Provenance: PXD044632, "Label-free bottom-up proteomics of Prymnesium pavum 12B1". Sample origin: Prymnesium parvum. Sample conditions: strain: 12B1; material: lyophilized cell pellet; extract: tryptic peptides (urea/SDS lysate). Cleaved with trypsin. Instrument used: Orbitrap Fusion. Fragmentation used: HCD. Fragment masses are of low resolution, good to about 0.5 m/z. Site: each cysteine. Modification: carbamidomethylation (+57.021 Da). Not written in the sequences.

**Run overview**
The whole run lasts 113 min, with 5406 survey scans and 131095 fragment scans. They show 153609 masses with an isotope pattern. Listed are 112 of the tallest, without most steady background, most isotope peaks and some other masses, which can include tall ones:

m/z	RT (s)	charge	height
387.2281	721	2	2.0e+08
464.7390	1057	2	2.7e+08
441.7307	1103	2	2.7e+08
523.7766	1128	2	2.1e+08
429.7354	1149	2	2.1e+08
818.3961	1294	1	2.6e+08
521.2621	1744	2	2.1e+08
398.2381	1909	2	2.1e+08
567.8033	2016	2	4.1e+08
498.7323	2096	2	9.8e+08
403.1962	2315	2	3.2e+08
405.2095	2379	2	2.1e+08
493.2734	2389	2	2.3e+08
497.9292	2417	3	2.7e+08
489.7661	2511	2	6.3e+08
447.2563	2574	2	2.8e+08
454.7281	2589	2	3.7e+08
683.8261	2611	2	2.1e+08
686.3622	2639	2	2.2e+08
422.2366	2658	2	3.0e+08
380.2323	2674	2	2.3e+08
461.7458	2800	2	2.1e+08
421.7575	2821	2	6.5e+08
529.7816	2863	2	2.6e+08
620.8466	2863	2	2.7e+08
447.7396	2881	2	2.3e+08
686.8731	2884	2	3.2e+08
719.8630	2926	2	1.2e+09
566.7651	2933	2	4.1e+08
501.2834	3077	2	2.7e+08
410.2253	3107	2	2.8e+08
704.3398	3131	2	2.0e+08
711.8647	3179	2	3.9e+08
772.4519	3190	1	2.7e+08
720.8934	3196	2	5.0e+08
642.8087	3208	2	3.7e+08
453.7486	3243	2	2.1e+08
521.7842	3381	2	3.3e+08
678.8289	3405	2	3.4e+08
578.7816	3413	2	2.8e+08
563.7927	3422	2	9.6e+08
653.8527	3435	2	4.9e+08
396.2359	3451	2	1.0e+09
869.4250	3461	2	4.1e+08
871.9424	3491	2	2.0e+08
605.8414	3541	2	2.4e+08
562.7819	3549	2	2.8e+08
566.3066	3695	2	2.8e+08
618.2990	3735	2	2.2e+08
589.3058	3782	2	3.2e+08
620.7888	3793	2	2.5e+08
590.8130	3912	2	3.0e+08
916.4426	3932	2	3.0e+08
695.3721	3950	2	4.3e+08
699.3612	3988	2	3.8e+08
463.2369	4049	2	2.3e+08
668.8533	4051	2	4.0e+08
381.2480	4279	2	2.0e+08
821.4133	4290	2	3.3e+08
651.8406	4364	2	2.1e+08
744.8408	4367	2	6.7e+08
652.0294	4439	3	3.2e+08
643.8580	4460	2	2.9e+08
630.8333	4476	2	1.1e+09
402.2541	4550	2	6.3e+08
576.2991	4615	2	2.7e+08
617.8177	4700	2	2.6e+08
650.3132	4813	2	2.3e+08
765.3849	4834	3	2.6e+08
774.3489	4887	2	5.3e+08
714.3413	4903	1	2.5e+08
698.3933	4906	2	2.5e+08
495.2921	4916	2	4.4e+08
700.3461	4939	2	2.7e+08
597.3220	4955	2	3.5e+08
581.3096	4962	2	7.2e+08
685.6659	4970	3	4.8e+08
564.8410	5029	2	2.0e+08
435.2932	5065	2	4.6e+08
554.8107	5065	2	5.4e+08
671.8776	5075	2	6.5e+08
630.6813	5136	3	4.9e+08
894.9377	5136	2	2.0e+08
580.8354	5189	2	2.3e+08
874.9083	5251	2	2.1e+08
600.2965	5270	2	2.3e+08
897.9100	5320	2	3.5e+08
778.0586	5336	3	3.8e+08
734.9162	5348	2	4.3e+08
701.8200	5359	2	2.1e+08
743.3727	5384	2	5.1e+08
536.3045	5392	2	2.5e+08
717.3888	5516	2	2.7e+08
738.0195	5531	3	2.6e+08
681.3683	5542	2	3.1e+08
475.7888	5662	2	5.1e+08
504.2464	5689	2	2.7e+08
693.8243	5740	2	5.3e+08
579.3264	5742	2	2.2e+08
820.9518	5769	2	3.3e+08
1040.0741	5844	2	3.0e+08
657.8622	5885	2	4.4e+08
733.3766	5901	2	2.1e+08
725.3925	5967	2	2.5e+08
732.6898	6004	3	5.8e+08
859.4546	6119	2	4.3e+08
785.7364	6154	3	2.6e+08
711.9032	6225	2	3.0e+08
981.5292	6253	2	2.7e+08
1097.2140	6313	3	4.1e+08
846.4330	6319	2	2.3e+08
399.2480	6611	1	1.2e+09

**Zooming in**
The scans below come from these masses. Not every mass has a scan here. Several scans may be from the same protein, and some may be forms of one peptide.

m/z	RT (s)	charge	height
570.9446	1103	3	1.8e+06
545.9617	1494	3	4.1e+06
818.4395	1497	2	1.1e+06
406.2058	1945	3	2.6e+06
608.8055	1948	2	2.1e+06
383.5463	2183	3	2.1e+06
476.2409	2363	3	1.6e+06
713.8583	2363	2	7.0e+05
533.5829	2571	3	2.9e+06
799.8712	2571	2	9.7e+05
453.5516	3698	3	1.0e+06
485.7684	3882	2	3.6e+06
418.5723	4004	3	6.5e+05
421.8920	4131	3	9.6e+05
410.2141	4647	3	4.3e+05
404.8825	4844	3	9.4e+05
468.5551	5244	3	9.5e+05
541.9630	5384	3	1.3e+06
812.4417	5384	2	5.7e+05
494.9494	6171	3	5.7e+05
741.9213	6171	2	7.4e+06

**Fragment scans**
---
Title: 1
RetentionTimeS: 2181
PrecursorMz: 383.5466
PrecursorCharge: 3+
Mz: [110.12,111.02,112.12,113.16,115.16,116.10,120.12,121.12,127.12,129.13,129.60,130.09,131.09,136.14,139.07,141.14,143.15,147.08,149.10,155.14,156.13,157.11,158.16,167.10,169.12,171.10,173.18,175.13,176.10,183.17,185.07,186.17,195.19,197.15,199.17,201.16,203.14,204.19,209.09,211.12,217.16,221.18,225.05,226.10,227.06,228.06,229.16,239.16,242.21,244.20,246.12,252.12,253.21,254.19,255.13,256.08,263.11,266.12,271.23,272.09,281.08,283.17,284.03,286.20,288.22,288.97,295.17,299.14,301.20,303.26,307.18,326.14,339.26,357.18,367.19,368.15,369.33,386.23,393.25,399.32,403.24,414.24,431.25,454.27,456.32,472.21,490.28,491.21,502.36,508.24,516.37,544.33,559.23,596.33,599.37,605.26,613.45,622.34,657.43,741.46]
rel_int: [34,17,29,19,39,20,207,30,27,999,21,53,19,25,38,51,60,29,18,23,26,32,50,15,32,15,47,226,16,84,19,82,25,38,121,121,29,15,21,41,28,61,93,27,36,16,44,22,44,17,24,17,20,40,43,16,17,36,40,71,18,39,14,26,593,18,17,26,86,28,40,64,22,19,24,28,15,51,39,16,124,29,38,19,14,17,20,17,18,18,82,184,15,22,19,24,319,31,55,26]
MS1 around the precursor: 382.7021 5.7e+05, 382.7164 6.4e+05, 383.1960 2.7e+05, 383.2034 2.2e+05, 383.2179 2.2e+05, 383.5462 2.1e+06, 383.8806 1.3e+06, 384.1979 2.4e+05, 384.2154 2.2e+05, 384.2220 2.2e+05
Proposed sequence: QLELDVYLR
Assignment confidence: 0.45
Explained peaks: Imm-Y 136.14; y_1 175.13; b_3++ 186.17; b_2-NH3 225.05; b_2 242.21; y_2 288.22

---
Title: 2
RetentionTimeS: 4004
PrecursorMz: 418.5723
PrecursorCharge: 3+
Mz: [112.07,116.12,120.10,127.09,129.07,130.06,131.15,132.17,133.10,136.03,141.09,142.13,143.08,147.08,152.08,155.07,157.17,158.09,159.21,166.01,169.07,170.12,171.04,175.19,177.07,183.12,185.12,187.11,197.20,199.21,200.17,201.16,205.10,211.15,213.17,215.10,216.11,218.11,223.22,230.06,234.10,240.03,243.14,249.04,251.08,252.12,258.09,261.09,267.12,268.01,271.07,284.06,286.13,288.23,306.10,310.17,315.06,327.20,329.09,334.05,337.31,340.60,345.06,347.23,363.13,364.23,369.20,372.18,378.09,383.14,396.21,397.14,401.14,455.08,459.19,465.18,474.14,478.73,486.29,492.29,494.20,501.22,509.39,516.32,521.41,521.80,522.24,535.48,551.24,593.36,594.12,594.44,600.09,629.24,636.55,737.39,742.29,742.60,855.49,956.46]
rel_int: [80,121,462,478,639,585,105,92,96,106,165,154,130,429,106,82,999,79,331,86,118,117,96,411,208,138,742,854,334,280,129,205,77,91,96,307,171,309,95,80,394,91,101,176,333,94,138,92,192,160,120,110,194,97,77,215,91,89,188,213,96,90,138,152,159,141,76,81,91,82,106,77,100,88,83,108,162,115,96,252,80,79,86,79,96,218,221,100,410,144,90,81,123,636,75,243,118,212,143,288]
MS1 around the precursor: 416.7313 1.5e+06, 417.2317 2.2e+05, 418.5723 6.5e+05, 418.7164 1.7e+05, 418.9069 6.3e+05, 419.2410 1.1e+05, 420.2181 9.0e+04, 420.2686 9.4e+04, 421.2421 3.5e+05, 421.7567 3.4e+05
Proposed sequence: LALTLLHEESK
Assignment confidence: 0.99
Explained peaks: y_1-H2O 129.07; y_1 147.08; a_2 157.17; b_2 185.12; y_2 234.10; y_5-H2O++ 306.10; y_5++ 315.06; y_3 363.13; y_4-H2O 474.14; y_8++ 478.73; y_4 492.29; y_9++ 535.48; y_5 629.24; y_6 742.29; y_7 855.49; y_8 956.46

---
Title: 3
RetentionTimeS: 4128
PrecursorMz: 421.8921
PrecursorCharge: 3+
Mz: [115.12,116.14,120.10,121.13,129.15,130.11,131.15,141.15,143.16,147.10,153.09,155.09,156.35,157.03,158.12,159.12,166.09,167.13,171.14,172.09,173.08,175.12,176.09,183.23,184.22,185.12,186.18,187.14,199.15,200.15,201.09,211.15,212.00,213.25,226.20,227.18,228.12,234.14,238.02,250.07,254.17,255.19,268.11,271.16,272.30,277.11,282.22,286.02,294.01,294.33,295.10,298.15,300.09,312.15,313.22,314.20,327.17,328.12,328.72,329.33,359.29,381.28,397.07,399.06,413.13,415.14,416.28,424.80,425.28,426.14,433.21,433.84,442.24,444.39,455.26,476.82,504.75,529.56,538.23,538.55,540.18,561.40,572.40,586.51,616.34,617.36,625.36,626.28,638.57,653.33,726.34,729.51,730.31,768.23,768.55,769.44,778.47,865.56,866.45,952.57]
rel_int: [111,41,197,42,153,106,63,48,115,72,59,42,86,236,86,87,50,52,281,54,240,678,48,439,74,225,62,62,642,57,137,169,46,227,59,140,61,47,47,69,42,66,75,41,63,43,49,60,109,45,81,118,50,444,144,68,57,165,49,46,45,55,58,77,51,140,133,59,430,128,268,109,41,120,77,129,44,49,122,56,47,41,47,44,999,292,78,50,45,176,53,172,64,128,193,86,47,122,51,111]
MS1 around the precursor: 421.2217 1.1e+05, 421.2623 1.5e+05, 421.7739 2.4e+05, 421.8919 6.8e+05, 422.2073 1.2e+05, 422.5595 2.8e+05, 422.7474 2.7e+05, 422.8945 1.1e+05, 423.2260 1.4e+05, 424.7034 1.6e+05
Proposed sequence: TPISPDDLLHR
Assignment confidence: 0.99
Explained peaks: a_2 171.14; y_1 175.12; b_2 199.15; y_3++ 213.25; y_2 or b_3 312.15; y_5++ 327.17; y_3 425.28; y_3 iso1 426.14; y_7++ 433.21; y_8++ or b_9++ 476.82; y_4 538.23; y_5 653.33; b_7 726.34; y_7 865.56; y_7 iso1 866.45; y_8 or b_9 952.57

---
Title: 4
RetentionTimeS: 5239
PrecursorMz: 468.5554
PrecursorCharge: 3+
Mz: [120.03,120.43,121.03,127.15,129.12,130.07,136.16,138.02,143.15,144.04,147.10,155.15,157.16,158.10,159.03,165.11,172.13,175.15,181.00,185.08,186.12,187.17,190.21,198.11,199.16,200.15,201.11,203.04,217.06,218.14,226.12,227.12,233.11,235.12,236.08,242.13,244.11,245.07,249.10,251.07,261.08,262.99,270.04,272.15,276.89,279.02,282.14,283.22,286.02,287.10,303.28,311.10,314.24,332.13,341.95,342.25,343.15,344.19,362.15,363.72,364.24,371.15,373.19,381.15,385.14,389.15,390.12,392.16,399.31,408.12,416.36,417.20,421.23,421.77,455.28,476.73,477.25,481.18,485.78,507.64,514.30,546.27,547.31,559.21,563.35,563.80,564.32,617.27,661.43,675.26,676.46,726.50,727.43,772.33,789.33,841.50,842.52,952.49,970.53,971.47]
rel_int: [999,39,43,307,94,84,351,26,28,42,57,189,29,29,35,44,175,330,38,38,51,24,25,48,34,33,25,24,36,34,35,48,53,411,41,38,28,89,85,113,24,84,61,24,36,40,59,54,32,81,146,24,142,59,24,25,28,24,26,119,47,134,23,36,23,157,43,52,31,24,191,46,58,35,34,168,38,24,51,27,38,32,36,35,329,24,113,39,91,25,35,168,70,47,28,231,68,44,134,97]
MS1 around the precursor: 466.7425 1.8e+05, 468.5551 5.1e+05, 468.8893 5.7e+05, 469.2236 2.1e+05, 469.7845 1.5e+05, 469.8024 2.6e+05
Proposed sequence: GNDFEDYFLKR
Assignment confidence: 0.99
Explained peaks: Imm-F 120.03; Imm-Y 136.16; b_2-NH3 155.15; b_2 172.13; y_1 175.15; b_3 287.10; y_2 303.28; y_5++ 363.72; y_3 416.36; y_4 or b_5 563.35; y_5 726.50; y_5 iso1 727.43; y_6 841.50; y_6 iso1 842.52; y_7 970.53; y_7 iso1 971.47

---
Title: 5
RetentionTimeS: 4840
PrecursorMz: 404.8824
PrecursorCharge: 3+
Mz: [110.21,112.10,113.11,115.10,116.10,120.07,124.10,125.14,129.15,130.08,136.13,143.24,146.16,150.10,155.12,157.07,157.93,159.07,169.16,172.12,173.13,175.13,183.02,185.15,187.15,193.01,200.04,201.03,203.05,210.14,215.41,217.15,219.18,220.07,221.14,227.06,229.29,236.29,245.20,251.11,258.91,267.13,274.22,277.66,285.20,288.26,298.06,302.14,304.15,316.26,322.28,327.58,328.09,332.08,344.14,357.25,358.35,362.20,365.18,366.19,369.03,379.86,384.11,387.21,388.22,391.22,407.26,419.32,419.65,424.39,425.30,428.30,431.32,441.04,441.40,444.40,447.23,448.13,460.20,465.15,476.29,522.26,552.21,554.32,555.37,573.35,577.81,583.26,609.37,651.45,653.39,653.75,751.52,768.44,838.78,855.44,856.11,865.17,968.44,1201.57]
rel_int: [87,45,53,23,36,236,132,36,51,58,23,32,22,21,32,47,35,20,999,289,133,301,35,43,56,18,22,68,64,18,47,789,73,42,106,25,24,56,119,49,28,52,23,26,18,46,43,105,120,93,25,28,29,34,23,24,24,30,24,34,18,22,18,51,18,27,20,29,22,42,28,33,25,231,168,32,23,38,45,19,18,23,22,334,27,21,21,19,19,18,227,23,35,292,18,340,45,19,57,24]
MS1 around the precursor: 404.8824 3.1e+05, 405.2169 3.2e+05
Proposed sequence: LMLSDVLHER
Assignment confidence: 0.99
Explained peaks: Imm-H 110.21; y_1 175.13; a_2 217.15; y_3++ 221.14; b_2 245.20; y_2 304.15; y_3 441.04; y_4 554.32; y_4 iso1 555.37; y_5 653.39; y_6 768.44; y_7 855.44; y_8 968.44

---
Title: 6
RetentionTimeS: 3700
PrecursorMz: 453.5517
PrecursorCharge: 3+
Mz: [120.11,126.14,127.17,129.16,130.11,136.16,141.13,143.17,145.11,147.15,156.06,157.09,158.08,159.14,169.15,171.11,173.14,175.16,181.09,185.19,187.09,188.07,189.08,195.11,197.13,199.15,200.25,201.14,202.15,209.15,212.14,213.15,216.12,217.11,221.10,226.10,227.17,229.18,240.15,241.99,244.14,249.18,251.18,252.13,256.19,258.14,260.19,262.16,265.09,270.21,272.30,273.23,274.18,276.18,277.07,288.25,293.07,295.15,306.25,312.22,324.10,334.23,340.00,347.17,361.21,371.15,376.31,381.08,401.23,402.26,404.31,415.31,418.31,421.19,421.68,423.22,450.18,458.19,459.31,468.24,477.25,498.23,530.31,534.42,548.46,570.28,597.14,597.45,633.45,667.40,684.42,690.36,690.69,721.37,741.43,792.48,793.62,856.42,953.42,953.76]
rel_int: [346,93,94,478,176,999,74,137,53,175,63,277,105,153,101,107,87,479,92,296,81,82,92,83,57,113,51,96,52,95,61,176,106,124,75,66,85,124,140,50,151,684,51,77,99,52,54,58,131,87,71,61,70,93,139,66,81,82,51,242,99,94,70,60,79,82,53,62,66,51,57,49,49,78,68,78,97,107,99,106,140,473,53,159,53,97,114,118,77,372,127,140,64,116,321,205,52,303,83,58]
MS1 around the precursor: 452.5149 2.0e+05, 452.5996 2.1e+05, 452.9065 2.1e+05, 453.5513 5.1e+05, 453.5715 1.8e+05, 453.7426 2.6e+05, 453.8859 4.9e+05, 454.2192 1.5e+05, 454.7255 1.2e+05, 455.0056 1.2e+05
Proposed sequence: LYEPDGSVWHR
Assignment confidence: 0.99
Explained peaks: Imm-Y 136.16; Imm-W 159.14; y_1 175.16; a_2 249.18; y_2-NH3 295.15; y_2 312.22; y_6++ 371.15; y_8++ 477.25; y_3 498.23; y_4 597.45; y_5-NH3 667.40; y_5 684.42; y_6 741.43; y_7 856.42; y_8 953.42

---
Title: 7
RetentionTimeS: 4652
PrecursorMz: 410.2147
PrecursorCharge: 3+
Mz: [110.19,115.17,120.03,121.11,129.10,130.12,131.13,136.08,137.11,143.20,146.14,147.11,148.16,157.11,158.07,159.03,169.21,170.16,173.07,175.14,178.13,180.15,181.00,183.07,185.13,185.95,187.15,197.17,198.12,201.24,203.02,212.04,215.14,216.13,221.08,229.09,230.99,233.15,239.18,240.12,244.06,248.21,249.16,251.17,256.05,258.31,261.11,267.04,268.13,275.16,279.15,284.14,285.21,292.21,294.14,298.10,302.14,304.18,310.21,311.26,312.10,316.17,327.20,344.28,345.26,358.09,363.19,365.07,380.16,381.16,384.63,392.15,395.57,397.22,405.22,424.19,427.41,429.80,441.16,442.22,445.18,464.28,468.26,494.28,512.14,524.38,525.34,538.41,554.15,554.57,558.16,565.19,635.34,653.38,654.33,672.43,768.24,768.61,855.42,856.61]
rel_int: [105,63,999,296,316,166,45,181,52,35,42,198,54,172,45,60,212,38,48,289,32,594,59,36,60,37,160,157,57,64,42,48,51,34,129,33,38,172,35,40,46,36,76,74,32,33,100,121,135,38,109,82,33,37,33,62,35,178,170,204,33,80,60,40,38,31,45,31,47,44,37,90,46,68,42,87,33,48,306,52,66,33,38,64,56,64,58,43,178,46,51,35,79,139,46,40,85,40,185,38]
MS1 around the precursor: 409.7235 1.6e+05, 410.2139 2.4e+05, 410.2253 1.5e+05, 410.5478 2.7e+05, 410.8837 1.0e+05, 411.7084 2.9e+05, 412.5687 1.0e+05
Against scan 5, the neutral mass is about 16.00 Da heavier. The peaks in common include that scan's y_1, y_2, y_3, y_3++, y_5 and y_7. Shifted by that mass: scan 5's b_2 to 261.11.
Proposed sequence: LM(+15.99)LSDVLHER
Assignment confidence: 0.99
Explained peaks: Imm-H 110.19; y_1-H2O 157.11; y_1 175.14; y_3++ 221.08; a_2 233.15; b_2 261.11; y_2 304.18; y_5++ 327.20; y_3-NH3 424.19; y_3 441.16; y_3 iso1 442.22; y_5 653.38; y_5 iso1 654.33; y_7 855.42; y_7 iso1 856.61

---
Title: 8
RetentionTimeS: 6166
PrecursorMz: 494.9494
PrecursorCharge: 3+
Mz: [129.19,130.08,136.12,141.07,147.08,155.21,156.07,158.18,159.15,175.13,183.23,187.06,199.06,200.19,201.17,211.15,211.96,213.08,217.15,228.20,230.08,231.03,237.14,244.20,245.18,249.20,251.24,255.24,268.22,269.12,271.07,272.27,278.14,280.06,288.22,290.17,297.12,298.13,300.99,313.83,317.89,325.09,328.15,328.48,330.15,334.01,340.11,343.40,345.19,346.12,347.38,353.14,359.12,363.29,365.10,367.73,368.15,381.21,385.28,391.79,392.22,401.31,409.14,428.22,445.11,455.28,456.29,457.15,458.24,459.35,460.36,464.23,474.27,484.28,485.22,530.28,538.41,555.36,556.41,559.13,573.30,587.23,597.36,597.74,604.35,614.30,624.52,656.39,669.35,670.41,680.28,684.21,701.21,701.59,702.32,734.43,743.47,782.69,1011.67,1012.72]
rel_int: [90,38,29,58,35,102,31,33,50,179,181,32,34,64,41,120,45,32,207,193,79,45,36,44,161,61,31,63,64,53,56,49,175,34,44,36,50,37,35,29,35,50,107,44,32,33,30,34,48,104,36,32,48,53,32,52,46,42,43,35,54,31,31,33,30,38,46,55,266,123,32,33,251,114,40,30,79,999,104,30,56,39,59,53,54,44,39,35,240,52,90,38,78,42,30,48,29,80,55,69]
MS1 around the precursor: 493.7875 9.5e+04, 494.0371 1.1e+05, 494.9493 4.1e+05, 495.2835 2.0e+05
Proposed sequence: LNPFTQINPGILR
Assignment confidence: 0.99
Explained peaks: y_1 175.13; b_2-NH3 211.15; b_2 228.20; y_5++ 278.14; y_2 288.22; b_3 325.09; y_3 401.31; y_4 458.24; y_5 555.36; y_5 iso1 556.41; b_5 573.30; y_6 669.35; y_6 iso1 670.41; y_7 782.69; y_9 1011.67

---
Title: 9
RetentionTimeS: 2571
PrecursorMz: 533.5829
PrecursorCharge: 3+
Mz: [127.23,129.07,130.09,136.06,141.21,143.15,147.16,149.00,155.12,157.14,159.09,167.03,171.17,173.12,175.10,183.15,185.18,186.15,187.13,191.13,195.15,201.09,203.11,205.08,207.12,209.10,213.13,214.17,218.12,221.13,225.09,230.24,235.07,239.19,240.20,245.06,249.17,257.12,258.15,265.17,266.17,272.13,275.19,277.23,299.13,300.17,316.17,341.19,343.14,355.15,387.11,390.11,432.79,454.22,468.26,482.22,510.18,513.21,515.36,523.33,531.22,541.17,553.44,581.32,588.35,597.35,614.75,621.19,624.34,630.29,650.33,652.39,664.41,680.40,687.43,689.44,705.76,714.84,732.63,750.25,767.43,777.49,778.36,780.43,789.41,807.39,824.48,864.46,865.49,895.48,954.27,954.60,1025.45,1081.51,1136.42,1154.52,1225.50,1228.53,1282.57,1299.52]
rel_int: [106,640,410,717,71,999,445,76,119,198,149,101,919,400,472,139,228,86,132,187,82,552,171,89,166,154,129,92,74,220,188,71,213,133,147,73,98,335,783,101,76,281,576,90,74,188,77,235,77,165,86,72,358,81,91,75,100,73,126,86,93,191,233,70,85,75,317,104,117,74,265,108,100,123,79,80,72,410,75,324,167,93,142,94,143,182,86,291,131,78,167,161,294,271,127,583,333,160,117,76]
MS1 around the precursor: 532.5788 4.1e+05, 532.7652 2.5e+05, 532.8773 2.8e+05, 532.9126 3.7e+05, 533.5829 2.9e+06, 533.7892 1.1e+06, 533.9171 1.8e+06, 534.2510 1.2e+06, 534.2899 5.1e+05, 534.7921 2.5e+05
Proposed sequence: VAEAFGEDRYADQK
Assignment confidence: 0.99
Explained peaks: y_1-H2O 129.07; Imm-Y 136.06; a_2 143.15; y_1 147.16; b_2 171.17; y_2-H2O 257.12; a_3 272.13; y_2 275.19; b_3 300.17; a_4 343.14; y_3 390.11; y_8++ 513.21; y_9++ 541.17; y_10++ 614.75; y_5 624.34; y_11++ 650.33; y_12-H2O++ 705.76; y_12++ 714.84; y_13++ 750.25; y_6 780.43; y_7 895.48; y_9 1081.51; y_10 1228.53; y_11 1299.52

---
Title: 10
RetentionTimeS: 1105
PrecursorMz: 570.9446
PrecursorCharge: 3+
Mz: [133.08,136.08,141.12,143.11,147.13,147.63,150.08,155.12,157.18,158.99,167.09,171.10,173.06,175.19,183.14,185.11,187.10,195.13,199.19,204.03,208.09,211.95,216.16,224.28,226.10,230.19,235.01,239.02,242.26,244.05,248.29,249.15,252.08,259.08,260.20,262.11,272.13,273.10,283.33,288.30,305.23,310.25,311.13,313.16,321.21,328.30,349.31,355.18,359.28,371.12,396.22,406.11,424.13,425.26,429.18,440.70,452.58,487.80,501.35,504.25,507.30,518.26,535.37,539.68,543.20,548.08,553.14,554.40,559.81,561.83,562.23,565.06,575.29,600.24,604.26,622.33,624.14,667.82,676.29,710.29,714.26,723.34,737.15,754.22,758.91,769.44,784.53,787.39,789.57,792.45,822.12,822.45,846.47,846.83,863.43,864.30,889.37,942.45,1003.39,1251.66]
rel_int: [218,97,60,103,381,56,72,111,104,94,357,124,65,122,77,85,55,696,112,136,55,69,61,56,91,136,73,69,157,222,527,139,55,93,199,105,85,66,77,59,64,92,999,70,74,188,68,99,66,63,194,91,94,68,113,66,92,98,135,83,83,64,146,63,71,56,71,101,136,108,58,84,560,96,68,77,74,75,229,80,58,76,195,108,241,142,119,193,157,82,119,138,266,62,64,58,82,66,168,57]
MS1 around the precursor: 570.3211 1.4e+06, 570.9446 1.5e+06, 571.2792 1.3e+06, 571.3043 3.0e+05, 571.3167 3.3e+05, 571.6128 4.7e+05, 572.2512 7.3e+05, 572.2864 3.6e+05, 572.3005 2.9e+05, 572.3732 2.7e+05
Proposed sequence: HGPGGESDKGLTPTETK
Assignment confidence: 0.99
Explained peaks: y_1 147.13; a_2 167.09; b_4++ 175.19; b_2 195.13; y_2-H2O 230.19; y_2 248.29; y_5++ 288.30; b_4 349.31; y_3-H2O 359.28; b_5 406.11; y_8++ or b_9-H2O++ 424.13; y_9++ 487.80; b_6 535.37; b_12-H2O++ 559.81; prec-H2O+++ 565.06; y_5 575.29; b_7-H2O 604.26; b_7 622.33; b_14++ 667.82; y_6 676.29; y_14++ 710.29; b_8 737.15; y_15++ 758.91; y_16++ 787.39; y_7 789.57; y_8 846.47

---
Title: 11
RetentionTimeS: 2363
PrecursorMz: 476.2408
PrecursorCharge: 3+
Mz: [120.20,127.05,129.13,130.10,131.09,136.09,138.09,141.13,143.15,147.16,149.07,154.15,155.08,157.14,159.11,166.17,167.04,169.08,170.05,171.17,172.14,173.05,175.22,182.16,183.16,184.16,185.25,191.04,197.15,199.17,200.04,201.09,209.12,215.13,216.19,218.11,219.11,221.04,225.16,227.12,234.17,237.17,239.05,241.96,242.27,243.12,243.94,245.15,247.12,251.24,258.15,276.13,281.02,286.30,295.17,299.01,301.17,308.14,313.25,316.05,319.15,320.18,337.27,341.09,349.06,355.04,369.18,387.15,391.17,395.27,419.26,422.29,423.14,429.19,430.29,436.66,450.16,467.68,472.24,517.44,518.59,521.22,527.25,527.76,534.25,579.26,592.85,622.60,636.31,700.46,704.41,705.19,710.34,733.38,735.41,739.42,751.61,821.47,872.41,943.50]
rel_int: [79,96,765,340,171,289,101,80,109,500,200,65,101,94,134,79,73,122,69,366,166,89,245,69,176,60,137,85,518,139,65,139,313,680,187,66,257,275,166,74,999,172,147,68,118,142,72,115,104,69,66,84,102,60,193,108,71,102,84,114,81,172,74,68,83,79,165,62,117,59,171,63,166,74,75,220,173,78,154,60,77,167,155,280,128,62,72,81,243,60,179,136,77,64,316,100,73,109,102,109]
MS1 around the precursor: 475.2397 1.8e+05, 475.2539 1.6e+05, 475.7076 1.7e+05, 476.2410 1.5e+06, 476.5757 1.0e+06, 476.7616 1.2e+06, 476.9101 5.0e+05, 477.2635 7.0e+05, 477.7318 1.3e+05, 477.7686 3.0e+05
Proposed sequence: ELIQAHVDATDSK
Assignment confidence: 0.98
Explained peaks: y_1-H2O 129.13; y_1 147.16; y_3++ 175.22; a_2 215.13; b_2-H2O 225.16; y_2 234.17; b_2 243.12; y_3 349.06; y_8++ 436.66; y_4 450.16; y_9++ 472.24; y_5 521.22; y_11++ 592.85; y_6 636.31; y_7 735.41; y_8 872.41; y_9 943.50

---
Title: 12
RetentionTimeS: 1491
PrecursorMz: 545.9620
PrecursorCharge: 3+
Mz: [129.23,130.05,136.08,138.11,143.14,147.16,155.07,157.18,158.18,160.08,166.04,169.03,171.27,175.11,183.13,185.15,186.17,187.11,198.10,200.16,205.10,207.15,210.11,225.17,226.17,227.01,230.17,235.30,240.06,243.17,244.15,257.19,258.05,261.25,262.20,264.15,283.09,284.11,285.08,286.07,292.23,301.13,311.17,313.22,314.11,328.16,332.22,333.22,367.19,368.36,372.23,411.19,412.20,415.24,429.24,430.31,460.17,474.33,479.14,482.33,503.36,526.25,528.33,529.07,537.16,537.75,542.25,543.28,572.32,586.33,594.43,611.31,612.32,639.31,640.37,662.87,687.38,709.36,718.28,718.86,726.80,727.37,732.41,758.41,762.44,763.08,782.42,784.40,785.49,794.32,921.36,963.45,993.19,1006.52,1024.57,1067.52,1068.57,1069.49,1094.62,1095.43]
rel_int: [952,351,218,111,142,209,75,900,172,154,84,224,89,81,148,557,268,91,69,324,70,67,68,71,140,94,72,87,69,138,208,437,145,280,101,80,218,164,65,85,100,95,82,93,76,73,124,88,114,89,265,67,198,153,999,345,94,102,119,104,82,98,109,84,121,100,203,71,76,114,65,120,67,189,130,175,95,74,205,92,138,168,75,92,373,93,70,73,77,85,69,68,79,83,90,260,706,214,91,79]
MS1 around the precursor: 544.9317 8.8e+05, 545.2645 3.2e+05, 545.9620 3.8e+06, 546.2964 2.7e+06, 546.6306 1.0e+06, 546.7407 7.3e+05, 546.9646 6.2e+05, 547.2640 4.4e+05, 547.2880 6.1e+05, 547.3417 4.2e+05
Proposed sequence: IAQGAKPGEGGQLPANK
Assignment confidence: 0.99
Explained peaks: y_1 147.16; a_2 157.18; b_2 185.15; y_2-H2O 243.17; y_2-NH3 244.15; y_2 261.25; b_3 313.22; y_3 332.22; y_4-H2O 411.19; y_4-NH3 412.20; y_4 429.24; y_4 iso1 430.31; y_5 542.25; y_5 iso1 543.28; y_7-H2O 709.36; y_7 727.37; y_8 784.40; y_11 1067.52; b_12 1094.62; b_12 iso1 1095.43

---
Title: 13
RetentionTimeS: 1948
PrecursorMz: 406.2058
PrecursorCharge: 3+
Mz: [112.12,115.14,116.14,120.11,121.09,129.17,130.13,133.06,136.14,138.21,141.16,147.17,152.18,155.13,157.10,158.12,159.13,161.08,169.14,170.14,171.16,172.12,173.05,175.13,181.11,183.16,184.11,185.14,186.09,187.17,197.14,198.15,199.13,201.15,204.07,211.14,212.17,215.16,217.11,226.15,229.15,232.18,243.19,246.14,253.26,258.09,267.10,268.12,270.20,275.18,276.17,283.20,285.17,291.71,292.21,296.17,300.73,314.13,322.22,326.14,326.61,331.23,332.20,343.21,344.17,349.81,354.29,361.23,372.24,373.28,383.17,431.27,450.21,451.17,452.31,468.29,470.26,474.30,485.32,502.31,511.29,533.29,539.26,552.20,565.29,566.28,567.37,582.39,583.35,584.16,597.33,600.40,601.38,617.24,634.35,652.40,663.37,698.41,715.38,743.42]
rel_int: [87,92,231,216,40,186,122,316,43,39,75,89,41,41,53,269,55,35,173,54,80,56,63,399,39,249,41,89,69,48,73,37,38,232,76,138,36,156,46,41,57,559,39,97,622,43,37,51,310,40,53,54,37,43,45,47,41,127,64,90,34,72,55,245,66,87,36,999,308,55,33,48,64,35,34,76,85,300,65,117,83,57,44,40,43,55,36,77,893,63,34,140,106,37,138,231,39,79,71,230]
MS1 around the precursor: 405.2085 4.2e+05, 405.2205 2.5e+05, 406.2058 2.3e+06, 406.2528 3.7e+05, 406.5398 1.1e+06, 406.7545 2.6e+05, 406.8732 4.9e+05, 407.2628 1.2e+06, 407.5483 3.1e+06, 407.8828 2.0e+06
Proposed sequence: IRPTDCIEGR
Assignment confidence: 0.99
Explained peaks: y_1-NH3 158.12; y_1 175.13; y_2-NH3 215.16; y_2 232.18; b_2 270.20; y_3-H2O 343.21; y_3 361.23; b_6++ 372.24; b_4 468.29; y_4 474.30; b_5 583.35; b_5 iso1 584.16; y_5 634.35; b_6 743.42

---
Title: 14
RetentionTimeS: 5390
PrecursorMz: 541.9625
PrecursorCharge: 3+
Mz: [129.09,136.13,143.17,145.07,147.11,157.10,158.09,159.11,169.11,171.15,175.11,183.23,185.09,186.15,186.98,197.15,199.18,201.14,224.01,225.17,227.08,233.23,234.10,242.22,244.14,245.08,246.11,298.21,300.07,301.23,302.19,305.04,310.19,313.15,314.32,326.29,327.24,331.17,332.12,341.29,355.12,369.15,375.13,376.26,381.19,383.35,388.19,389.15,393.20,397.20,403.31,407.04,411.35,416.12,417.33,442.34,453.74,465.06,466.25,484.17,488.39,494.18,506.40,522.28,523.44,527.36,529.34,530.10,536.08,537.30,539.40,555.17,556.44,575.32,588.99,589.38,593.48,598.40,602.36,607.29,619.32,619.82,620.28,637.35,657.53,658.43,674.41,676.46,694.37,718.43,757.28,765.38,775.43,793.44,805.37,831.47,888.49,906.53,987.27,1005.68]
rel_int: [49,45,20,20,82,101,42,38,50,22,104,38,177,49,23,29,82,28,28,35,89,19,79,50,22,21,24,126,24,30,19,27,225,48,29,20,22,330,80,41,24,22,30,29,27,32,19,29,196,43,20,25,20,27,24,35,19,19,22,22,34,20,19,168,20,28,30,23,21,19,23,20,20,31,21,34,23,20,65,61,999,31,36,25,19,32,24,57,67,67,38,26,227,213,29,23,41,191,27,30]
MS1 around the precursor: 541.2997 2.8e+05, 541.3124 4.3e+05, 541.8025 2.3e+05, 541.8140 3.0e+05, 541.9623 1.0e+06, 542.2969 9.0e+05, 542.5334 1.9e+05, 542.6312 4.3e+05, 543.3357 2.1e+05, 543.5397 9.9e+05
Proposed sequence: TPAHSLSVLVPEAFR
Assignment confidence: 0.99
Explained peaks: y_1-H2O 157.10; a_2 171.15; y_1 175.11; b_2 199.18; y_5++ 310.19; y_3 393.20; y_4 522.28; y_4 iso1 523.44; b_6 607.29; y_5 619.32; b_7 694.37; y_6 718.43; b_8-H2O 775.43; b_8 793.44; y_7 831.47; b_9 906.53; b_10 1005.68

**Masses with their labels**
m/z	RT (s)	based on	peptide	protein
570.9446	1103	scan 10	HGPGGESDKGLTPTETK	Alpha-galactosidase (A0AB34JQ36)
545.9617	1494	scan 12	IAQGAKPGEGGQLPANK	glutamate synthase (ferredoxin) (A0AB34JWX6)
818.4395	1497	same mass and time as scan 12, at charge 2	IAQGAKPGEGGQLPANK	glutamate synthase (ferredoxin) (A0AB34JWX6)
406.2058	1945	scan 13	IRPTDCIEGR	glutamate synthase (ferredoxin) (A0AB34JWX6)
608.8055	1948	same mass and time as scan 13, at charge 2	IRPTDCIEGR	glutamate synthase (ferredoxin) (A0AB34JWX6)
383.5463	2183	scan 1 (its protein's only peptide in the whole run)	QLELDVYLR (only a guess)	1-phosphatidylinositol-3-phosphate 5-kinase (A0AB34IIH8), if the peptide is right (rests on one peptide)
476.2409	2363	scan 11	ELIQAHVDATDSK	glutamate synthase (ferredoxin) (A0AB34JWX6)
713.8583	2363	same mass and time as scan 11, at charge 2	ELIQAHVDATDSK	glutamate synthase (ferredoxin) (A0AB34JWX6)
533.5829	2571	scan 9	VAEAFGEDRYADQK	J domain-containing protein (A0AB34JWD4)
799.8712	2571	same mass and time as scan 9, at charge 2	VAEAFGEDRYADQK	J domain-containing protein (A0AB34JWD4)
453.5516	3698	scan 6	LYEPDGSVWHR	AMP-dependent synthetase/ligase domain-containing protein (A0AB34IH04)
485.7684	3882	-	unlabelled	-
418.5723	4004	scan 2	LALTLLHEESK	SET domain-containing protein (A0AB34JB25)
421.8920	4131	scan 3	TPISPDDLLHR	AMP-dependent synthetase/ligase domain-containing protein (A0AB34IH04)
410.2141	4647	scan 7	LM(+15.99)LSDVLHER	Trichohyalin-plectin-homology domain-containing protein (A0AB34K8E8)
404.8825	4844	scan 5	LMLSDVLHER	Trichohyalin-plectin-homology domain-containing protein (A0AB34K8E8)
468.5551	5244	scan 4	GNDFEDYFLKR	RNA helicase (A0AB34IBQ4)
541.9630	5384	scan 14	TPAHSLSVLVPEAFR	glutamate synthase (ferredoxin) (A0AB34JWX6)
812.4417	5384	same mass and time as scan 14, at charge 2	TPAHSLSVLVPEAFR	glutamate synthase (ferredoxin) (A0AB34JWX6)
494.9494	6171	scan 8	LNPFTQINPGILR	MABP domain-containing protein (A0AB34IS77)
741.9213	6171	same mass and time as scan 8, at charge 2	LNPFTQINPGILR	MABP domain-containing protein (A0AB34IS77)

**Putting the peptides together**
- Scans 3 and 6: 2 peptides of AMP-dependent synthetase/ligase domain-containing protein (AB1Y20_014023, A0AB34IH04). These scans cover residues 431-441 and 807-817 of its 944 residues.
- Scans 11, 12, 13 and 14: 4 peptides of glutamate synthase (ferredoxin) (AB1Y20_015122, A0AB34JWX6). These scans cover residues 353-367, 1029-1045, 1408-1417 and 1532-1544 of its 1612 residues.